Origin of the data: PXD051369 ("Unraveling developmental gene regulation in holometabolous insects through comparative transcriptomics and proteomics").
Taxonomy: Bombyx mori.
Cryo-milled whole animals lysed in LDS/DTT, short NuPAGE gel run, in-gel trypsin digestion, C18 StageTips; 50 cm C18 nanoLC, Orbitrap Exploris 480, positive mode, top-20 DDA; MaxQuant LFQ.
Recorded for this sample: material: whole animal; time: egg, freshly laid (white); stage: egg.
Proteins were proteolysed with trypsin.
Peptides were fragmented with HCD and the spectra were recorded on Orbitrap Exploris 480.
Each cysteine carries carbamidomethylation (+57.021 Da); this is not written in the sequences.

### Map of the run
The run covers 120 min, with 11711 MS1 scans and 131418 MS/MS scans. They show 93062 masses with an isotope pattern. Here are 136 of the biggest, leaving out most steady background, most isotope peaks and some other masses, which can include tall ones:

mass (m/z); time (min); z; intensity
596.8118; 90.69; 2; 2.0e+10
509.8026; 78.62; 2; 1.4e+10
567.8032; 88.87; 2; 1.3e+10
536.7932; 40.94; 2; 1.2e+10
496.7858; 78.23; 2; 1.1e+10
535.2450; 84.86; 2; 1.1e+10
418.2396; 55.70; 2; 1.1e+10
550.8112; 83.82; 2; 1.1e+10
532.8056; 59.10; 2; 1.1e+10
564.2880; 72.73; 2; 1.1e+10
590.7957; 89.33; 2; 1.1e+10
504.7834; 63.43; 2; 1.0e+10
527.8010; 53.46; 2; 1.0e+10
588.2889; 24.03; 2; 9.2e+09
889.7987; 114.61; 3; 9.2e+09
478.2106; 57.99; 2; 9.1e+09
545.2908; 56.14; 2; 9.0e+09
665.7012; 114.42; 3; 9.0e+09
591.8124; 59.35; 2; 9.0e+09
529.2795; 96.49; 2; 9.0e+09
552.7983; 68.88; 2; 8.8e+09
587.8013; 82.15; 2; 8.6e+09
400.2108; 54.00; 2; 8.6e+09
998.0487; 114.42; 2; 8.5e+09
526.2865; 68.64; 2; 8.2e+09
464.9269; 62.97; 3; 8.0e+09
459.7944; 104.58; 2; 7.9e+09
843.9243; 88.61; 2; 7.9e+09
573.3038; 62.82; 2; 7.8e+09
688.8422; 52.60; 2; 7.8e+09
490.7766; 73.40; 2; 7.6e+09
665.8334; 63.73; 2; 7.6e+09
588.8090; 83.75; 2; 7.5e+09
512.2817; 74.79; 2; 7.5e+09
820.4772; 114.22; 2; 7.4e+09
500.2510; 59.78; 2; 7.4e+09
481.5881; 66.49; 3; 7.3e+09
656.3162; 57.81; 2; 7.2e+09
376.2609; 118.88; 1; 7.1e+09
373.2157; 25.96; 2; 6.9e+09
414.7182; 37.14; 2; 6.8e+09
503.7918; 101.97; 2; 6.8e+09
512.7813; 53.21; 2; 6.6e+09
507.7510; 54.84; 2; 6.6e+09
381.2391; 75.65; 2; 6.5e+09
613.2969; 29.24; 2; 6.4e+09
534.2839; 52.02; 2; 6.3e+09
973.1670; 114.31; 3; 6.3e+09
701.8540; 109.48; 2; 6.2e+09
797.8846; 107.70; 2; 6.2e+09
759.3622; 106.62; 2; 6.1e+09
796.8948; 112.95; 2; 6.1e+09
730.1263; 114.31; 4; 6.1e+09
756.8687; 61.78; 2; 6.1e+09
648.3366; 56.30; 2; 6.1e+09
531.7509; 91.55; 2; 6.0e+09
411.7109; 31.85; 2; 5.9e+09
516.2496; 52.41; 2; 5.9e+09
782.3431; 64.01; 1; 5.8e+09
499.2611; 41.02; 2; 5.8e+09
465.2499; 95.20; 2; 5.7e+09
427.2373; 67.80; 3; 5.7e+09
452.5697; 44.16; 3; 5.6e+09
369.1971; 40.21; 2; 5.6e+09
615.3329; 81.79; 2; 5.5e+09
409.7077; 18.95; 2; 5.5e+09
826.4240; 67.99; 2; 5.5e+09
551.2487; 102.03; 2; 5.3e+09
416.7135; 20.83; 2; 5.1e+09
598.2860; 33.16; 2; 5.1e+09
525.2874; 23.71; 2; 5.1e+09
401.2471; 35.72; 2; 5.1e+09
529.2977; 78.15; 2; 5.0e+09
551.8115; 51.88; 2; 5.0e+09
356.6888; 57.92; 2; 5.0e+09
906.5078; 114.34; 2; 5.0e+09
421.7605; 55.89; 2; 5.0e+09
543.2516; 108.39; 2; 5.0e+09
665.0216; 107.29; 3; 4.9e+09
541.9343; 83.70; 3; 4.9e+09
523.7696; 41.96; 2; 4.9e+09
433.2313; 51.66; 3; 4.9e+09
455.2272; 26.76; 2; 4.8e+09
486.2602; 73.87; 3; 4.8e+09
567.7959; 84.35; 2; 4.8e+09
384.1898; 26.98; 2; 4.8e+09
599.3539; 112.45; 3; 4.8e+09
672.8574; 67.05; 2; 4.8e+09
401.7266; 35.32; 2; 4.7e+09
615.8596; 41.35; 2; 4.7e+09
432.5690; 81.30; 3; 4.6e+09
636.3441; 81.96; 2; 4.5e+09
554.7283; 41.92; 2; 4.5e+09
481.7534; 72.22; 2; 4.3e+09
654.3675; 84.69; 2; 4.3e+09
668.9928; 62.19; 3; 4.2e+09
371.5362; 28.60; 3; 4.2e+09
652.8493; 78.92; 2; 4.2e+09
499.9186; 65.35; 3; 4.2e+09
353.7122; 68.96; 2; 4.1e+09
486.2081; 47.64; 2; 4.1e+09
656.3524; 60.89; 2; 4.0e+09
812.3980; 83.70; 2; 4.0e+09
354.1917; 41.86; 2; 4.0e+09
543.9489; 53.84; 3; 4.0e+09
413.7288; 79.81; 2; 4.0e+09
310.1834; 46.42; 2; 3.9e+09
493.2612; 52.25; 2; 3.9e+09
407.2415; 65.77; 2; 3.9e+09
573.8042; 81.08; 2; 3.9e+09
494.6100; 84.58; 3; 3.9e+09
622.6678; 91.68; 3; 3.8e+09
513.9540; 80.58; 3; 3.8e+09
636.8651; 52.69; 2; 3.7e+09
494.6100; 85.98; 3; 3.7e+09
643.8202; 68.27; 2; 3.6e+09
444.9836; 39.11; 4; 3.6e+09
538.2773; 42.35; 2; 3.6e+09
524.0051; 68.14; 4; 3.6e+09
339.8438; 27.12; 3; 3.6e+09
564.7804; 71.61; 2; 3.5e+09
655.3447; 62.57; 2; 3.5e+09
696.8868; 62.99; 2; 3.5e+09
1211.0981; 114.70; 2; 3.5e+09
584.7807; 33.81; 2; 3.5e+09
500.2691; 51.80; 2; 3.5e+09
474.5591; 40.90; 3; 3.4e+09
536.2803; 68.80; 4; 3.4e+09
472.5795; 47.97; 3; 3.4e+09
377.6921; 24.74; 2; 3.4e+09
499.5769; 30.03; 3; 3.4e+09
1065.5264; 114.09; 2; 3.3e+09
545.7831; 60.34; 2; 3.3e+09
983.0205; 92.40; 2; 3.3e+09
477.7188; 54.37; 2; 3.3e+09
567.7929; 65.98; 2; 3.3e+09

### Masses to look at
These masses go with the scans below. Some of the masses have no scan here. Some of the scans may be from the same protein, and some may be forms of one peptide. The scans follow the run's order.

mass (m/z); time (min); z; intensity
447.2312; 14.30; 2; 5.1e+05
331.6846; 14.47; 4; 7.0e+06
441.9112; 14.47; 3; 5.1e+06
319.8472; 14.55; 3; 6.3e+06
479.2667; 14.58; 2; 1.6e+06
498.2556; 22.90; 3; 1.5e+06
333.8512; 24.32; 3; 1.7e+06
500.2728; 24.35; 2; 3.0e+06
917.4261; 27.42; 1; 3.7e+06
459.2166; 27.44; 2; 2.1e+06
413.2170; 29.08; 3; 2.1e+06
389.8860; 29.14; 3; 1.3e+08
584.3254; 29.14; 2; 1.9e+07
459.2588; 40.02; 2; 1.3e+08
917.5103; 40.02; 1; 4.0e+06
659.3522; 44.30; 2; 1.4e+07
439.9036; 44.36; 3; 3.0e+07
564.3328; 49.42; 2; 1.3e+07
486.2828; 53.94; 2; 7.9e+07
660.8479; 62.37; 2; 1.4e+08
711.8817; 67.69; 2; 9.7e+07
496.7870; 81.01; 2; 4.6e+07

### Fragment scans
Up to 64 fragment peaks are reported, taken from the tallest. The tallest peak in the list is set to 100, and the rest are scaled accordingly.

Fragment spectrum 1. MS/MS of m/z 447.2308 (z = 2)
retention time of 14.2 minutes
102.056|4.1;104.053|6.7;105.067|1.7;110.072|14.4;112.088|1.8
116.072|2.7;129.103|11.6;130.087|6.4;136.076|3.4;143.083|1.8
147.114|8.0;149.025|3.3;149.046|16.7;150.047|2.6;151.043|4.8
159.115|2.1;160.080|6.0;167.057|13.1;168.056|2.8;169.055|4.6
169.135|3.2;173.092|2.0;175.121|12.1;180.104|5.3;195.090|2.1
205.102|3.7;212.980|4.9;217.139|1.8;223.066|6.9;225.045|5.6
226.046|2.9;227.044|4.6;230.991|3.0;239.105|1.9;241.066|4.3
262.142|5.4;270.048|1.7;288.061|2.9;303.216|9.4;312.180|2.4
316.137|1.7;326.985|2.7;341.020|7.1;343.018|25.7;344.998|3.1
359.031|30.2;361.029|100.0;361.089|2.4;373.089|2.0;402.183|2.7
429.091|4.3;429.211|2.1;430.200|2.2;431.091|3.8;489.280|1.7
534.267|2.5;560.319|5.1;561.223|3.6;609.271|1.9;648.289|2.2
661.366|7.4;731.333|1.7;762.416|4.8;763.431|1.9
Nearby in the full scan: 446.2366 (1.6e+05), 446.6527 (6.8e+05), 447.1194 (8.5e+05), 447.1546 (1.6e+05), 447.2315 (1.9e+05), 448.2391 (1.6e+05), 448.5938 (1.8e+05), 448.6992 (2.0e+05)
Ions assigned: [(175.121, "y1"), (303.216, "y2"), (489.280, "y4"), (560.319, "y5"), (661.366, "y6"), (762.416, "y7"), (316.137, "b3-H2O"), (205.102, "a2"), (104.053, "M immonium"), (112.088, "R-NH3 immonium")]
Rank 1: MTTAADKR
Estimated confidence: 0.90
Protein: Stathmin (692907, A0A8R2C7C4)

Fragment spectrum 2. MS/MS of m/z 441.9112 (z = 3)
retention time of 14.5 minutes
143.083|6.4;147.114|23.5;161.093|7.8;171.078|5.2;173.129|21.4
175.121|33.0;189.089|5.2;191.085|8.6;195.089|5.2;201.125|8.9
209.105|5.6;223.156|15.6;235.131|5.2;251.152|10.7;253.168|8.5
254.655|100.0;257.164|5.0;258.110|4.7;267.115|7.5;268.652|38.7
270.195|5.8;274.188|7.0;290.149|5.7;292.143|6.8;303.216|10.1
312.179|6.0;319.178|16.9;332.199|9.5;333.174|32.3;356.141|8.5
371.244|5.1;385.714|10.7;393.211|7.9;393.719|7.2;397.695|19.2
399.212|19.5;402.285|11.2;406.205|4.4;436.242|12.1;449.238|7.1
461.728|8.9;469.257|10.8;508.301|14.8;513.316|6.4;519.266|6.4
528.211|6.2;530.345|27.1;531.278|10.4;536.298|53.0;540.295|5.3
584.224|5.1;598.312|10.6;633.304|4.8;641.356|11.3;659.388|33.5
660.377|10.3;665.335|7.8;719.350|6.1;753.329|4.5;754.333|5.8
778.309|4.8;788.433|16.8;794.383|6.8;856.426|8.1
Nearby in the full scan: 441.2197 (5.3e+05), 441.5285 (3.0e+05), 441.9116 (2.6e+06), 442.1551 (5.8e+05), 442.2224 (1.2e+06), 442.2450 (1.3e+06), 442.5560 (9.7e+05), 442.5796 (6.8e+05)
Ions assigned: [(147.114, "y1"), (303.216, "y2"), (402.285, "y3"), (530.345, "y4"), (659.388, "y5"), (788.433, "y6"), (270.195, "b2"), (536.298, "b4"), (268.652, "b4 2+"), (665.335, "b5"), (333.174, "b5 2+"), (794.383, "b6"), (397.695, "b6 2+"), (461.728, "b7 2+"), (513.316, "y4-NH3"), (257.164, "y4-NH3 2+"), (385.714, "y6-H2O 2+"), (253.168, "b2-NH3"), (519.266, "b4-NH3"), (371.244, "a3"), (508.301, "a4"), (258.110, "internal EQ")]
Rank 1: LREHEEQVRK
Estimated confidence: 0.99
Protein: Stathmin (692907, A0A8R2C7C4)

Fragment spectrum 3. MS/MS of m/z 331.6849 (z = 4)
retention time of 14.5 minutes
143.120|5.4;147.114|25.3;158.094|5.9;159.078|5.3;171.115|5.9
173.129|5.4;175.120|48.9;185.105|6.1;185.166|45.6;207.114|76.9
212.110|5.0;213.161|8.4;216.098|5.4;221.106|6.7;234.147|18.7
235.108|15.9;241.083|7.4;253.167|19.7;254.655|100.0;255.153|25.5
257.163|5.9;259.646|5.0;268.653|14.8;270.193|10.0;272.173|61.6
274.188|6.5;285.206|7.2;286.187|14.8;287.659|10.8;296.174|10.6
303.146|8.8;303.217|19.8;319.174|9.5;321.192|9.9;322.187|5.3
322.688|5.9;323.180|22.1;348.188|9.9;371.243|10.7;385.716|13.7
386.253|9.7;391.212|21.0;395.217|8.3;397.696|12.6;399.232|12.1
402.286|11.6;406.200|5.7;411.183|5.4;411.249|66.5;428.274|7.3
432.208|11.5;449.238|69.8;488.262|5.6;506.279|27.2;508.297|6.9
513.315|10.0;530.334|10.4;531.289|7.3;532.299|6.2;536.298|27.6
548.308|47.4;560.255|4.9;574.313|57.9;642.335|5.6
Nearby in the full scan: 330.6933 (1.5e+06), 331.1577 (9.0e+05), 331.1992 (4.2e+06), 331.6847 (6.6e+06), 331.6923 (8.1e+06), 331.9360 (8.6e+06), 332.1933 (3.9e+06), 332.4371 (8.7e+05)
Same neutral mass as scan 2, at another charge and at about the same time. Shared peaks include that scan's b2, b4, b4 2+, b6 2+, y1, y2 and y3.
Ions assigned: [(147.114, "y1"), (303.217, "y2"), (402.286, "y3"), (270.193, "b2"), (399.232, "b3"), (536.298, "b4"), (268.653, "b4 2+"), (397.696, "b6 2+"), (285.206, "y2-H2O"), (286.187, "y2-NH3"), (513.315, "y4-NH3"), (257.163, "y4-NH3 2+"), (321.192, "y5-H2O 2+"), (385.716, "y6-H2O 2+"), (253.167, "b2-NH3"), (259.646, "b4-H2O 2+"), (371.243, "a3")]
Rank 1: LREHEEQVRK
Estimated confidence: 0.99
Protein: Stathmin (692907, A0A8R2C7C4)

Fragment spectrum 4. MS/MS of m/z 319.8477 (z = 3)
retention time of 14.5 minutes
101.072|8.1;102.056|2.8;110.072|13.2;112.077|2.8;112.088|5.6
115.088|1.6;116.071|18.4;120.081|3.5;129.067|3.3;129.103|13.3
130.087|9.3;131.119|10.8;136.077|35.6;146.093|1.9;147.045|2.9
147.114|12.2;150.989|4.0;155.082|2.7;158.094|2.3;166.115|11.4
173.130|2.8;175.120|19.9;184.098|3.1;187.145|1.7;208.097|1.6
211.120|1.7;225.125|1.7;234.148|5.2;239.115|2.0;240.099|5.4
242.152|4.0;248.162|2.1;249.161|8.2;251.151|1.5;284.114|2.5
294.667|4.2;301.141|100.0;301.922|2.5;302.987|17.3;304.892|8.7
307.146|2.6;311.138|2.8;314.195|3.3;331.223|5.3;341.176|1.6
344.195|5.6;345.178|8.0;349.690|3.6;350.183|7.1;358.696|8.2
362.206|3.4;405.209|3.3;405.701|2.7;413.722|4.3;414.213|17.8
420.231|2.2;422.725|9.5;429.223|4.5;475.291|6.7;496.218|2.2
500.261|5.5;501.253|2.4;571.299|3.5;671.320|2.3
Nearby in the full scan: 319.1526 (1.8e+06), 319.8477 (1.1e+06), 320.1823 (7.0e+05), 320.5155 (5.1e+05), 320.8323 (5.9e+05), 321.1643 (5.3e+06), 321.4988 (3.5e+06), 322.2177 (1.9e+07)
Ions assigned: [(175.120, "y1"), (331.223, "y2"), (166.115, "y2 2+"), (294.667, "y5 2+"), (358.696, "y6 2+"), (422.725, "y7 2+"), (242.152, "b2"), (158.094, "y1-NH3"), (314.195, "y2-NH3"), (429.223, "y3-NH3"), (500.261, "y4-NH3"), (571.299, "y5-NH3"), (349.690, "y6-H2O 2+"), (350.183, "y6-NH3 2+"), (413.722, "y7-H2O 2+"), (414.213, "y7-NH3 2+"), (225.125, "b2-NH3"), (101.072, "Q immonium"), (112.088, "R-NH3 immonium")]
Rank 1: LQQAADRR
Estimated confidence: 0.99
Protein: Stathmin (692907, A0A8R2C7C4)

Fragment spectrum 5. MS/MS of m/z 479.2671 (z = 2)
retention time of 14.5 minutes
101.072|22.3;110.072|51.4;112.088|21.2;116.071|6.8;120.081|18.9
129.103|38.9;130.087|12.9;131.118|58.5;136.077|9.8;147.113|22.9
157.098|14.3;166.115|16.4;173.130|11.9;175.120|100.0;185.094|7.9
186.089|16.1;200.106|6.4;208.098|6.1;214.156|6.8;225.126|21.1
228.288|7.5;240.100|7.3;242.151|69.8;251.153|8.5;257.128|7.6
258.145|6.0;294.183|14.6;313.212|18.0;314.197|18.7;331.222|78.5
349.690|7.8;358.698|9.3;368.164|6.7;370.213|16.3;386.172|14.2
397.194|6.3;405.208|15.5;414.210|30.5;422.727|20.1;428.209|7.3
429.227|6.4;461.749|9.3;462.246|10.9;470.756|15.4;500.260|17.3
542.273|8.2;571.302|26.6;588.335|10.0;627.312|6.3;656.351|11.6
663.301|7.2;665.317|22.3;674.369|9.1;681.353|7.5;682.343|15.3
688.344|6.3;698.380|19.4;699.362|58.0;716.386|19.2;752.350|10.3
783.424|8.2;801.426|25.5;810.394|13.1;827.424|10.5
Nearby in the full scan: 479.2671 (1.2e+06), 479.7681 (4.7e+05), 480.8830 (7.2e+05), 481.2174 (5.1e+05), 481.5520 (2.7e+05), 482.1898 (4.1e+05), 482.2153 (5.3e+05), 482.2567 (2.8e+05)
Same neutral mass as scan 4, in a different charge state and at about the same time. Recurring here: that scan's b2, y1, y2, y6 2+ and y7 2+.
Ions assigned: [(175.120, "y1"), (331.222, "y2"), (588.335, "y5"), (716.386, "y6"), (358.698, "y6 2+"), (422.727, "y7 2+"), (242.151, "b2"), (370.213, "b3"), (627.312, "b6"), (783.424, "b7"), (313.212, "y2-H2O"), (314.197, "y2-NH3"), (429.227, "y3-NH3"), (500.260, "y4-NH3"), (571.302, "y5-NH3"), (698.380, "y6-H2O"), (699.362, "y6-NH3"), (349.690, "y6-H2O 2+"), (827.424, "y7-NH3"), (414.210, "y7-NH3 2+"), (225.126, "b2-NH3"), (214.156, "a2"), (470.756, "parent-NH3 2+"), (200.106, "internal QA"), (257.128, "internal QQ"), (386.172, "internal QAAD"), (101.072, "Q immonium"), (112.088, "R-NH3 immonium")]
Rank 1: LQQAADRR
Estimated confidence: 0.95
Protein: Stathmin (692907, A0A8R2C7C4)

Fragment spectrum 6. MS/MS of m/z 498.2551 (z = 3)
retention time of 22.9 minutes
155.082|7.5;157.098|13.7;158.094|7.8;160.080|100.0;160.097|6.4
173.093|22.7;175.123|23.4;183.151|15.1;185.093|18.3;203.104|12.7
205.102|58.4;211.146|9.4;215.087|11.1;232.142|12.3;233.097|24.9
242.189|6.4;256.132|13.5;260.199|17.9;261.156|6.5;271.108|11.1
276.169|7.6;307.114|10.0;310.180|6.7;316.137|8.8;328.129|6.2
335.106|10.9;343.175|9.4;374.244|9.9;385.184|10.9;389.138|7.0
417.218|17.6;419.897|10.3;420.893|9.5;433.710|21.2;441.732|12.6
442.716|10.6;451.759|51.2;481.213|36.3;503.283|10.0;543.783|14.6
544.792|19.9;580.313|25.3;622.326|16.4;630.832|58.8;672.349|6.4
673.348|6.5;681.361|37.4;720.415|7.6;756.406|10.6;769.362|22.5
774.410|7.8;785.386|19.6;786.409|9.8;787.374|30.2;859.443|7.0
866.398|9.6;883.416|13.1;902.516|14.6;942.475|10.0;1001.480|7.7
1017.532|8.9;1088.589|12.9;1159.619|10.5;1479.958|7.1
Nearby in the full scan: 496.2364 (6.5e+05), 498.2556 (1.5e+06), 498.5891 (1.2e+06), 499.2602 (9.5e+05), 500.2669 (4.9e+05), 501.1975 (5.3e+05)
Relative to scan 1, this peptide measures about 599.30 Da heavier. Moved by the same mass: that scan's y1 to 774.410 (y6 here), y2 to 902.516 (y7 here), y4 to 1088.589 (y9 here), y5 to 1159.619 (y10 here).
Ions assigned: [(260.199, "y2"), (374.244, "y3"), (503.283, "y4"), (774.410, "y6"), (902.516, "y7"), (451.759, "y7 2+"), (1017.532, "y8"), (1088.589, "y9"), (544.792, "y9 2+"), (1159.619, "y10"), (580.313, "y10 2+"), (630.832, "y11 2+"), (420.893, "y11 3+"), (681.361, "y12 2+"), (233.097, "b2"), (242.189, "y2-H2O"), (756.406, "y6-H2O"), (622.326, "y11-NH3 2+"), (672.349, "y12-H2O 2+"), (215.087, "b2-H2O"), (316.137, "b3-H2O"), (205.102, "a2")]
Rank 1: MTTAADKRDENLK
Estimated confidence: 0.99
Protein: Stathmin (692907, A0A8R2C7C4)

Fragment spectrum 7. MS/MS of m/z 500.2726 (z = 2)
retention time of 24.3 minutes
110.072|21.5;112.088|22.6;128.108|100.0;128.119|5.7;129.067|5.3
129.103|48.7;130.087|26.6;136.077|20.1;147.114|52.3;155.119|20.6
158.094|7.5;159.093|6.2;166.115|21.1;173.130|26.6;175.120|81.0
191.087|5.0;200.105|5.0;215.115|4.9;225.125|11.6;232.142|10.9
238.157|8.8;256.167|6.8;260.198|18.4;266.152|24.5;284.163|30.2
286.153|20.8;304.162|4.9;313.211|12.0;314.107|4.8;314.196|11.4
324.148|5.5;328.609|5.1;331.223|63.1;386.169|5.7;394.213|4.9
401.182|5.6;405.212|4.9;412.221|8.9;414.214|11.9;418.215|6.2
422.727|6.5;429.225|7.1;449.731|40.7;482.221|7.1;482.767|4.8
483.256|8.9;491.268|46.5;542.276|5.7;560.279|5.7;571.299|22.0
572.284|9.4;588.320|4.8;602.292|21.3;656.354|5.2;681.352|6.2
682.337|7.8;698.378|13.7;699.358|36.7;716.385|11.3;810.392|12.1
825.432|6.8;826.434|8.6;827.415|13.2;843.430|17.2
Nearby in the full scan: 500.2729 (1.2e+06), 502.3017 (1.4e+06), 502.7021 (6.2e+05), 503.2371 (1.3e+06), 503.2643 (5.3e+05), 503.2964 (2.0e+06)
Compared with scan 4, the neutral mass is about 42.01 Da heavier. The peaks in common include scan 4's y1, y2 and y7 2+. Moved by the same mass: scan 4's b2 to 284.163.
Ions assigned: [(175.120, "y1"), (331.223, "y2"), (588.320, "y5"), (716.385, "y6"), (422.727, "y7 2+"), (284.163, "b2"), (412.221, "b3"), (483.256, "b4"), (825.432, "b7"), (158.094, "y1-NH3"), (313.211, "y2-H2O"), (314.196, "y2-NH3"), (429.225, "y3-NH3"), (571.299, "y5-NH3"), (286.153, "y5-NH3 2+"), (698.378, "y6-H2O"), (699.358, "y6-NH3"), (826.434, "y7-H2O"), (827.415, "y7-NH3"), (414.214, "y7-NH3 2+"), (266.152, "b2-H2O"), (394.213, "b3-H2O"), (128.108, "a1"), (256.167, "a2"), (491.268, "parent-H2O 2+"), (200.105, "internal QA"), (386.169, "internal QAAD"), (112.088, "R-NH3 immonium")]
Rank 1: [Acetyl]-LQQAADRR
Estimated confidence: 0.90
Protein: Stathmin (692907, A0A8R2C7C4)

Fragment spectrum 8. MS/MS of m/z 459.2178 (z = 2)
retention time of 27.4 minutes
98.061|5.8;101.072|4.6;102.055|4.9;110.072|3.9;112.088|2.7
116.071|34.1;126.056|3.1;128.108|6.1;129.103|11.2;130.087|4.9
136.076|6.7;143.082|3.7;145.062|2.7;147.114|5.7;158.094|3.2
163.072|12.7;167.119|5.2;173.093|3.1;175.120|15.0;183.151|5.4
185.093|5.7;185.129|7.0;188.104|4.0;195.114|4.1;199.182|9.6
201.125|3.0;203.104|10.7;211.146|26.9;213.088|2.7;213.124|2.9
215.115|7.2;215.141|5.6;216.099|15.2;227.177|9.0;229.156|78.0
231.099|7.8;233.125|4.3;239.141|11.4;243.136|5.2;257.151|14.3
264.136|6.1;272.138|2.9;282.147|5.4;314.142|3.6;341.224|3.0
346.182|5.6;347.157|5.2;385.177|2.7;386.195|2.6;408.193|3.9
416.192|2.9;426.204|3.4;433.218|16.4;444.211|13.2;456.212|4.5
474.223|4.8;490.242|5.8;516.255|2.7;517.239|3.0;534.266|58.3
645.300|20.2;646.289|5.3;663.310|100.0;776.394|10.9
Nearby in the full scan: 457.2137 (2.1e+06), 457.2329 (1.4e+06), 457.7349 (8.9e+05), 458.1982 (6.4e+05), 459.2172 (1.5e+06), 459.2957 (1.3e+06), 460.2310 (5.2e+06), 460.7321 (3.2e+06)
Ions assigned: [(163.072, "y2"), (347.157, "y4"), (444.211, "y5"), (231.099, "b2"), (474.223, "b5"), (145.062, "y2-H2O"), (426.204, "y5-H2O"), (213.088, "b2-H2O"), (385.177, "b4-H2O"), (456.212, "b5-H2O"), (203.104, "a2"), (102.055, "E immonium")]
Rank 1: TETAAPPSSG
Estimated confidence: 0.90
Protein: Stathmin (692907, A0A8R2C7C4)

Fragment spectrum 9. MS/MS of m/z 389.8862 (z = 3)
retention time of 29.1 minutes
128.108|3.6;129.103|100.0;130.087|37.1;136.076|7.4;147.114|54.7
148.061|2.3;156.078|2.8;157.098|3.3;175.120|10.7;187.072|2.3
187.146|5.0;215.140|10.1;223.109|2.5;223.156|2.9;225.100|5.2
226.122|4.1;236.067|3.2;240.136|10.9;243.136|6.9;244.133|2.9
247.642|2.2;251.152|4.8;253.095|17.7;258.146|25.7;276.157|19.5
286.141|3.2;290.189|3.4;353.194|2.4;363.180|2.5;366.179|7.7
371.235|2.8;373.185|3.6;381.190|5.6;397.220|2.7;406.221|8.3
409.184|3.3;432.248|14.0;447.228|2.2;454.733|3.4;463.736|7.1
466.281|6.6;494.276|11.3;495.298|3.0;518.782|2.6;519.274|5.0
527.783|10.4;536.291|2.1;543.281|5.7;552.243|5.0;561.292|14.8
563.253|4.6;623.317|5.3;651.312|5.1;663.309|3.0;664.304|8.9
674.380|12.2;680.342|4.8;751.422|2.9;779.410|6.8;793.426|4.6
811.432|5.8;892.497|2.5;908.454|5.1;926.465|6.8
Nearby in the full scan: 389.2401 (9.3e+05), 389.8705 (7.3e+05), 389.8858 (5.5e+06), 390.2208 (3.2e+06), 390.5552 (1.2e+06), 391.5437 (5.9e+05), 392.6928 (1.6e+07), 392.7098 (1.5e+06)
Ions assigned: [(147.114, "y1"), (276.157, "y2"), (432.248, "y4"), (561.292, "y5"), (674.380, "y6"), (811.432, "y7"), (406.221, "y7 2+"), (926.465, "y8"), (463.736, "y8 2+"), (527.783, "y9 2+"), (494.276, "b4"), (247.642, "b4 2+"), (793.426, "b7"), (397.220, "b7 2+"), (892.497, "b8"), (129.103, "y1-H2O"), (130.087, "y1-NH3"), (258.146, "y2-H2O"), (543.281, "y5-H2O"), (908.454, "y8-H2O"), (454.733, "y8-H2O 2+"), (518.782, "y9-H2O 2+"), (519.274, "y9-NH3 2+"), (466.281, "a4"), (157.098, "internal GV"), (187.072, "internal EG"), (215.140, "internal LE-CO"), (223.156, "internal HL-CO"), (225.100, "internal DH-CO"), (243.136, "internal LE"), (244.133, "internal KD"), (251.152, "internal HL"), (253.095, "internal DH"), (286.141, "internal EGV"), (366.179, "internal DHL"), (381.190, "internal KDH")]
Rank 1: LKDHLEGVEK
Estimated confidence: 0.99
Protein: Stathmin (692907, A0A8R2C7C4)

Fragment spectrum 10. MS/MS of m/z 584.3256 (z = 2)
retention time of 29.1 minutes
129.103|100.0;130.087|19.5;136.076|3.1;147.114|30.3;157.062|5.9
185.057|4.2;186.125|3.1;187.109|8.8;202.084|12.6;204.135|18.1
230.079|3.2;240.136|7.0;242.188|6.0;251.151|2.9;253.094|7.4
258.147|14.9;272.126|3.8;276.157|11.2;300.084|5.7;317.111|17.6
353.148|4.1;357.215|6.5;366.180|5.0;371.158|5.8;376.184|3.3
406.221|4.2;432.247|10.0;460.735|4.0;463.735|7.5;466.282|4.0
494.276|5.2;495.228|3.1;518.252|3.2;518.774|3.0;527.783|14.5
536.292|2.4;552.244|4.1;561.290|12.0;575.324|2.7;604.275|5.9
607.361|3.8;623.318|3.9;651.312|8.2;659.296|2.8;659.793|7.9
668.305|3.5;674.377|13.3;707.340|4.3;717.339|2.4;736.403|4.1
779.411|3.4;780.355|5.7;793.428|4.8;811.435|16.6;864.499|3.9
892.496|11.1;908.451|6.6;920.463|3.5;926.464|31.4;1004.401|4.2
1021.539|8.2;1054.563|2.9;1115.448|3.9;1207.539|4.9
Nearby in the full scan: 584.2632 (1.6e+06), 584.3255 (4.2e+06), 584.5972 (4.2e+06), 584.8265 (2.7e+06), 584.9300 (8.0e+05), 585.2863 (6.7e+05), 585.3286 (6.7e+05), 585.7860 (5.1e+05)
Same neutral mass as scan 9, at another charge and at about the same time. Shared peaks include that scan's y4, y5, y6, y7, y7 2+, y8, y8 2+ and y9 2+.
Ions assigned: [(147.114, "y1"), (276.157, "y2"), (432.247, "y4"), (561.290, "y5"), (674.377, "y6"), (811.435, "y7"), (406.221, "y7 2+"), (926.464, "y8"), (463.735, "y8 2+"), (1054.563, "y9"), (527.783, "y9 2+"), (242.188, "b2"), (357.215, "b3"), (494.276, "b4"), (607.361, "b5"), (736.403, "b6"), (793.428, "b7"), (892.496, "b8"), (1021.539, "b9"), (129.103, "y1-H2O"), (130.087, "y1-NH3"), (258.147, "y2-H2O"), (908.451, "y8-H2O"), (518.774, "y9-H2O 2+"), (466.282, "a4"), (864.499, "a8"), (575.324, "parent-H2O 2+"), (251.151, "internal HL"), (253.094, "internal DH"), (366.180, "internal DHL")]
Rank 1: LKDHLEGVEK
Estimated confidence: 0.99
Protein: Stathmin (692907, A0A8R2C7C4)

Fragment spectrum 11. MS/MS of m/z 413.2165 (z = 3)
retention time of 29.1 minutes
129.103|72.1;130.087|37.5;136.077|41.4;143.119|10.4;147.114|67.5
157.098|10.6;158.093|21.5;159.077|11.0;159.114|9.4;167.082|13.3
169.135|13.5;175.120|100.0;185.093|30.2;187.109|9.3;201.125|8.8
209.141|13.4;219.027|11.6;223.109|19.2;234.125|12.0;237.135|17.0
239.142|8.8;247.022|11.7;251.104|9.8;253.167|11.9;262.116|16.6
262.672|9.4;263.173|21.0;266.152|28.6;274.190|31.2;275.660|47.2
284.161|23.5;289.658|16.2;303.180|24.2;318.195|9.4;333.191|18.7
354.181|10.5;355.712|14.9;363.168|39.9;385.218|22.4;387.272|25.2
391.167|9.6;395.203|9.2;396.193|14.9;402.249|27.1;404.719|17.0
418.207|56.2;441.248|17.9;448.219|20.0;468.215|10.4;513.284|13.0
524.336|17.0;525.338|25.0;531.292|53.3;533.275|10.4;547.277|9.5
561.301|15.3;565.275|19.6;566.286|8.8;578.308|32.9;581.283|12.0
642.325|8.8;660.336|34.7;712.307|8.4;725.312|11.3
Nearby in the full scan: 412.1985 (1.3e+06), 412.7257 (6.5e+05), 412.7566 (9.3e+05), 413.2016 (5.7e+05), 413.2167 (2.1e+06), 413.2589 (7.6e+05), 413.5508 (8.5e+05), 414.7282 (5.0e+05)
Ions assigned: [(175.120, "y1"), (274.190, "y2"), (402.249, "y3"), (531.292, "y4"), (266.152, "y4 2+"), (660.336, "y5"), (441.248, "b3"), (578.308, "b4"), (289.658, "b4 2+"), (354.181, "b5 2+"), (158.093, "y1-NH3"), (385.218, "y3-NH3"), (513.284, "y4-H2O"), (642.325, "y5-H2O")]
Rank 1: [Acetyl]-LREHEEQVR
Estimated confidence: 0.50
Protein: Stathmin (692907, A0A8R2C7C4), if the peptide is right

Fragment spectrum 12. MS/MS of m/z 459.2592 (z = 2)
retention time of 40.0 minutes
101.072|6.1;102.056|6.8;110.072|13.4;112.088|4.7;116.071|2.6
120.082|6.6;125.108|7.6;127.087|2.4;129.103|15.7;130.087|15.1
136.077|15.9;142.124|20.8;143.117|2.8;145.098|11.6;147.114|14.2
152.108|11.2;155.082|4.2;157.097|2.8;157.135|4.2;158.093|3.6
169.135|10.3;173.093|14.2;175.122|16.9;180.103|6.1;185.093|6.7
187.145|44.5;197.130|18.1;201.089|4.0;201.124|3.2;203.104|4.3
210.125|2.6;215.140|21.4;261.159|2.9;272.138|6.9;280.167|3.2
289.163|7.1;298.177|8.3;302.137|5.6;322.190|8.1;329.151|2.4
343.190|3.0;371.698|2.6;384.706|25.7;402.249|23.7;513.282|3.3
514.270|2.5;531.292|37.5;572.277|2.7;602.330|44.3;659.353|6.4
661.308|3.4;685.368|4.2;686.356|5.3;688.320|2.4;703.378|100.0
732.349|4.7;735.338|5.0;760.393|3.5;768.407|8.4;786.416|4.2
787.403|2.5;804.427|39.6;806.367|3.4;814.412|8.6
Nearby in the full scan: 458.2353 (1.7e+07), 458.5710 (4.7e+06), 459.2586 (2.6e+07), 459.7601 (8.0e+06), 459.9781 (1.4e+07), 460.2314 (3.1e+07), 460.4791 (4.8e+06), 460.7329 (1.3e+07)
Ions assigned: [(175.122, "y1"), (289.163, "y2"), (402.249, "y3"), (531.292, "y4"), (602.330, "y5"), (703.378, "y6"), (804.427, "y7"), (215.140, "b2"), (158.093, "y1-NH3"), (272.138, "y2-NH3"), (513.282, "y4-H2O"), (514.270, "y4-NH3"), (685.368, "y6-H2O"), (686.356, "y6-NH3"), (343.190, "y6-H2O 2+"), (786.416, "y7-H2O"), (787.403, "y7-NH3"), (197.130, "b2-H2O"), (298.177, "b3-H2O"), (187.145, "a2"), (145.098, "internal TA-CO"), (155.082, "internal TA-H2O"), (173.093, "internal TA"), (185.093, "internal TT-H2O"), (201.089, "internal AE"), (203.104, "internal TT"), (302.137, "internal TAE"), (102.056, "E immonium"), (112.088, "R-NH3 immonium")]
Rank 1: LTTAELNR
Estimated confidence: 0.99
Protein: Stathmin (692907, A0A8R2C7C4)

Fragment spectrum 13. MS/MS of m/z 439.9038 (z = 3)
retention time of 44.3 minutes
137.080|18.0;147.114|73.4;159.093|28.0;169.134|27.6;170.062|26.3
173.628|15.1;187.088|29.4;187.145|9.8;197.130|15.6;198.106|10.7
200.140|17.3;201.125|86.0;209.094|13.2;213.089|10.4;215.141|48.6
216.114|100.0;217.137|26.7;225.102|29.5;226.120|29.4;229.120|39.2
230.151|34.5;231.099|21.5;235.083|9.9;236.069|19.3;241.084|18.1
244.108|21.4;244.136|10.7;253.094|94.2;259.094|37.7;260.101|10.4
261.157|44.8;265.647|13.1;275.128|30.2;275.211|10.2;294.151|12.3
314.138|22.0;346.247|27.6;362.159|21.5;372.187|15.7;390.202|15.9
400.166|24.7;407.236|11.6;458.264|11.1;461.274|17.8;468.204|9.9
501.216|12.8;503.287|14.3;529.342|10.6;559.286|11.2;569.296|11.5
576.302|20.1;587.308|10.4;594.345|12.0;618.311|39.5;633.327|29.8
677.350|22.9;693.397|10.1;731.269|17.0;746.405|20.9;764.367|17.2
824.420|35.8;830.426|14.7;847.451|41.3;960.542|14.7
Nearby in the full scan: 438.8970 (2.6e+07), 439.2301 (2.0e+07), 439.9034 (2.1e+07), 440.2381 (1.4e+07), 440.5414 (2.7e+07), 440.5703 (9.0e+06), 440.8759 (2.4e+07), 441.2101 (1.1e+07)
Ions assigned: [(147.114, "y1"), (261.157, "y2"), (390.202, "y3"), (503.287, "y4"), (618.311, "y5"), (746.405, "y6"), (847.451, "y7"), (960.542, "y8"), (229.120, "b2"), (372.187, "y3-H2O"), (187.088, "y3-NH3 2+"), (830.426, "y7-NH3"), (201.125, "a2"), (458.264, "internal ITKD")]
Rank 1: VEEITKDIENK
Estimated confidence: 0.99
Protein: Stathmin (692907, A0A8R2C7C4)

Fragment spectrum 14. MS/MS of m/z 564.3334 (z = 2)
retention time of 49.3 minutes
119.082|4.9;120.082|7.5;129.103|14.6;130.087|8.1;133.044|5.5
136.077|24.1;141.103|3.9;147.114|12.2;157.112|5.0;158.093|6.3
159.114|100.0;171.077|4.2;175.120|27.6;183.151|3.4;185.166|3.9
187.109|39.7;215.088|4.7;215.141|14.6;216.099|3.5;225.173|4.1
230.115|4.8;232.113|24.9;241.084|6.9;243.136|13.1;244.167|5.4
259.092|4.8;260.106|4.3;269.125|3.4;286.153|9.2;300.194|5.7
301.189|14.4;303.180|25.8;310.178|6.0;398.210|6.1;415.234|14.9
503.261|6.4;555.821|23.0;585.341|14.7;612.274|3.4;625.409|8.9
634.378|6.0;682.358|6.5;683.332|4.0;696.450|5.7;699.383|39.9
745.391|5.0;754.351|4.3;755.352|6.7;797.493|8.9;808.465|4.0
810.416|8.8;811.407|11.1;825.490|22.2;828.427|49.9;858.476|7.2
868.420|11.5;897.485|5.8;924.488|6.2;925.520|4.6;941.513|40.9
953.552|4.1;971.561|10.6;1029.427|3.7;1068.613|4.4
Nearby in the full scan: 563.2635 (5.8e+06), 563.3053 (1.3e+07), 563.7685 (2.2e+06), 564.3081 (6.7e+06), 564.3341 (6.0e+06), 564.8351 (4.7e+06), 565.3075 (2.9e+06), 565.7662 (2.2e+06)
Ions assigned: [(175.120, "y1"), (303.180, "y2"), (503.261, "y4"), (745.391, "y6"), (858.476, "y7"), (971.561, "y8"), (625.409, "b5"), (696.450, "b6"), (825.490, "b7"), (953.552, "b8"), (157.112, "y1-H2O"), (158.093, "y1-NH3"), (286.153, "y2-NH3"), (808.465, "b7-NH3"), (797.493, "a7"), (555.821, "parent-NH3 2+")]
Rank 1: RLLIEAEQR
Estimated confidence: 0.99
Protein: Stathmin (692907, A0A8R2C7C4)
Probable second peptide in the scan: SVIENGINGPK, 2+, precursor 564.31. Ions: y1 147.114, b2 187.109, y2 244.167, b3 300.194, y3 301.189, y4 415.234, y6 585.341, y7 699.383, y8 828.427, y9 941.513

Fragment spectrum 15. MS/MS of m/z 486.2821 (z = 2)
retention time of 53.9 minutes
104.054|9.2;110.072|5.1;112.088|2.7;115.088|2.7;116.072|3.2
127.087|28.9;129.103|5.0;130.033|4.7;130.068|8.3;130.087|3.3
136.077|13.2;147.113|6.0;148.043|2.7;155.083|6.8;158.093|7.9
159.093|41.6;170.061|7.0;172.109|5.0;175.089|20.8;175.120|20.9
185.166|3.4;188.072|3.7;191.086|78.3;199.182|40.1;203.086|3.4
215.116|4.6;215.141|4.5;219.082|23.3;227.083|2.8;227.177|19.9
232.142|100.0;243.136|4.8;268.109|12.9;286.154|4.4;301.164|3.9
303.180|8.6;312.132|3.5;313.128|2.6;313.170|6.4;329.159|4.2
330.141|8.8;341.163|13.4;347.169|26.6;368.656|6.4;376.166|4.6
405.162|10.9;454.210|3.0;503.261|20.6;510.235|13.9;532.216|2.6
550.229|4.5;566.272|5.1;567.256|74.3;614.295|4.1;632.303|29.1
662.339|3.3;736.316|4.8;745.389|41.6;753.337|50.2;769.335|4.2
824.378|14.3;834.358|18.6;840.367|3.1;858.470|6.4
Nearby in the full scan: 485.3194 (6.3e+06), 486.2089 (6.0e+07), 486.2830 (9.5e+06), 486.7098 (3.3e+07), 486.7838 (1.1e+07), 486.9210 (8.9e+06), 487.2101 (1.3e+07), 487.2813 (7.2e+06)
Against scan 14, this peptide measures about 156.10 Da lighter. The peaks in common include scan 14's y1, y2, y4, y6 and y7.
Ions assigned: [(175.120, "y1"), (303.180, "y2"), (503.261, "y4"), (632.303, "y5"), (745.389, "y6"), (858.470, "y7"), (227.177, "b2"), (158.093, "y1-NH3"), (286.154, "y2-NH3"), (614.295, "y5-H2O"), (199.182, "a2"), (112.088, "R-NH3 immonium")]
Rank 1: LLIEAEQR
Estimated confidence: 0.99
Protein: Stathmin (692907, A0A8R2C7C4)

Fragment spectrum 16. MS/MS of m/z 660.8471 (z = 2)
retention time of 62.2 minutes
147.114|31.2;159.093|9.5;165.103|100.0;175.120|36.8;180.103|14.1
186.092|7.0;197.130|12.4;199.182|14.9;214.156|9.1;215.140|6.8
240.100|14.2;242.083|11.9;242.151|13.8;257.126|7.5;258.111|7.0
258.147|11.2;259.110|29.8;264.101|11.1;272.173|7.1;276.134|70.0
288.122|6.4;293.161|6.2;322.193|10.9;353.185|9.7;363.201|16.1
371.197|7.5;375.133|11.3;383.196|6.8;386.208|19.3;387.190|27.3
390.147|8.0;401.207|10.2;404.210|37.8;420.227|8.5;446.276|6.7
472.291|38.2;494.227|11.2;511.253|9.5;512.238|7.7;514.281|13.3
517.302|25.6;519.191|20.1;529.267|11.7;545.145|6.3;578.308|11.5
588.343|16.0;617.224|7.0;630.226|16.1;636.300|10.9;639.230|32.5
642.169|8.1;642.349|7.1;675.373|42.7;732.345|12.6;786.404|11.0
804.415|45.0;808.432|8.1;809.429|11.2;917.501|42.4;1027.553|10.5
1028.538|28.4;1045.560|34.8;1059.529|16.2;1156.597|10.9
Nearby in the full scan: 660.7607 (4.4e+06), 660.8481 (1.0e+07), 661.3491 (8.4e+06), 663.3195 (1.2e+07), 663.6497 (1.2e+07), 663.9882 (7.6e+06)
Ions assigned: [(147.114, "y1"), (517.302, "y4"), (588.343, "y5"), (675.373, "y6"), (804.415, "y7"), (917.501, "y8"), (1045.560, "y9"), (276.134, "b2"), (258.147, "y2-H2O"), (386.208, "y3-H2O"), (387.190, "y3-NH3"), (786.404, "y7-H2O"), (1027.553, "y9-H2O"), (1028.538, "y9-NH3"), (514.281, "y9-H2O 2+"), (1156.597, "y10-NH3"), (578.308, "y10-H2O 2+"), (259.110, "b2-NH3"), (214.156, "internal QL-CO"), (240.100, "internal QE-H2O"), (242.151, "internal QL"), (257.126, "internal QQ"), (258.111, "internal QE"), (288.122, "internal ESA"), (353.185, "internal QLE-H2O"), (371.197, "internal QLE"), (401.207, "internal LESA")]
Rank 1: FQQLESAIQEK
Estimated confidence: 0.99
Protein: Stathmin (692907, A0A8R2C7C4)

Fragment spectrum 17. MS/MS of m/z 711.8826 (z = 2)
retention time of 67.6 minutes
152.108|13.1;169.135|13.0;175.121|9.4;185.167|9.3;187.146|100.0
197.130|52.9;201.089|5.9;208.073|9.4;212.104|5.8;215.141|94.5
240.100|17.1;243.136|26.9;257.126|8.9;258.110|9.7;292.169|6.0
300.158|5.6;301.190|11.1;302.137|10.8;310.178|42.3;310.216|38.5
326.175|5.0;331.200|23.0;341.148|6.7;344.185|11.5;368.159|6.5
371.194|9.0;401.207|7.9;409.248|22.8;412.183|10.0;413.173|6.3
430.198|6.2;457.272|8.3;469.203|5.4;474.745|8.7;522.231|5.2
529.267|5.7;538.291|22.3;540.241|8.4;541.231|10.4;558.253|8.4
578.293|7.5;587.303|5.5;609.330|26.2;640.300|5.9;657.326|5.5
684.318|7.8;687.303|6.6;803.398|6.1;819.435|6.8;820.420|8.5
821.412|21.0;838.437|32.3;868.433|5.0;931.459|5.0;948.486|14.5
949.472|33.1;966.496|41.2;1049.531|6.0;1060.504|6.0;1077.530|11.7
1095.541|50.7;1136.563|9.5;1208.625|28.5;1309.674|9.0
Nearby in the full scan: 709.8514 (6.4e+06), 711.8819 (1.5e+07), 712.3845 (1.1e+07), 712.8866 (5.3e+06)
Ions assigned: [(310.178, "y2"), (409.248, "y3"), (538.291, "y4"), (609.330, "y5"), (838.437, "y7"), (966.496, "y8"), (1095.541, "y9"), (1208.625, "y10"), (1309.674, "y11"), (215.141, "b2"), (457.272, "b4"), (292.169, "y2-H2O"), (820.420, "y7-H2O"), (821.412, "y7-NH3"), (948.486, "y8-H2O"), (949.472, "y8-NH3"), (474.745, "y8-H2O 2+"), (1077.530, "y9-H2O"), (197.130, "b2-H2O"), (310.216, "b3-H2O"), (187.146, "a2"), (201.089, "internal AE"), (240.100, "internal EQ-H2O"), (243.136, "internal LE"), (257.126, "internal QQ"), (258.110, "internal EQ"), (300.158, "internal AEV"), (302.137, "internal TAE"), (326.175, "internal TLE-H2O"), (344.185, "internal TLE"), (371.194, "internal LEQ"), (401.207, "internal TAEV"), (430.198, "internal QTAE")]
Rank 1: LTLEQQTAEVYK
Estimated confidence: 0.99
Protein: Stathmin (692907, A0A8R2C7C4)

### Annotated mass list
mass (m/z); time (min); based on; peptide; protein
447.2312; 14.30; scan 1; MTTAADKR; Stathmin (A0A8R2C7C4)
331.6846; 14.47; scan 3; LREHEEQVRK; Stathmin (A0A8R2C7C4)
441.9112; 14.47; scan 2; LREHEEQVRK; Stathmin (A0A8R2C7C4)
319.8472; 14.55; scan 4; LQQAADRR; Stathmin (A0A8R2C7C4)
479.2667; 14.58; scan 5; LQQAADRR; Stathmin (A0A8R2C7C4)
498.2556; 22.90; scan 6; MTTAADKRDENLK; Stathmin (A0A8R2C7C4)
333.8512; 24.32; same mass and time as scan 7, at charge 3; [Acetyl]-LQQAADRR; Stathmin (A0A8R2C7C4)
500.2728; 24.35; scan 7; [Acetyl]-LQQAADRR; Stathmin (A0A8R2C7C4)
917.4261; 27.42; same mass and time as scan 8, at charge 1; TETAAPPSSG; Stathmin (A0A8R2C7C4)
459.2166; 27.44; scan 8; TETAAPPSSG; Stathmin (A0A8R2C7C4)
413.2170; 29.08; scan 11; [Acetyl]-LREHEEQVR (uncertain); Stathmin (A0A8R2C7C4), if the peptide is right
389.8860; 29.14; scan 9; LKDHLEGVEK; Stathmin (A0A8R2C7C4)
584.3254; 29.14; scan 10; LKDHLEGVEK; Stathmin (A0A8R2C7C4)
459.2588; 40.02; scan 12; LTTAELNR; Stathmin (A0A8R2C7C4)
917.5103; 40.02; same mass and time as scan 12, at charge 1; LTTAELNR; Stathmin (A0A8R2C7C4)
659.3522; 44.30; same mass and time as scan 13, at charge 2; VEEITKDIENK; Stathmin (A0A8R2C7C4)
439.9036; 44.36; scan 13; VEEITKDIENK; Stathmin (A0A8R2C7C4)
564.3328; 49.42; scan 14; RLLIEAEQR; Stathmin (A0A8R2C7C4)
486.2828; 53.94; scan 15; LLIEAEQR; Stathmin (A0A8R2C7C4)
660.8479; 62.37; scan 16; FQQLESAIQEK; Stathmin (A0A8R2C7C4)
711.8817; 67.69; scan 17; LTLEQQTAEVYK; Stathmin (A0A8R2C7C4)
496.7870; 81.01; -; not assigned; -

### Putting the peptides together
- Scans 1, 2, 3, 4, 5, 6, 7, 8, 9, 10, 12, 13, 14, 15, 16 and 17: 12 peptides of Stathmin (692907, A0A8R2C7C4). These scans cover residues 167-176, 179-190, 196-208, 214-223, 232-258, 279-297 and 326-335 of its 335 residues. Scan 11 may belong here too.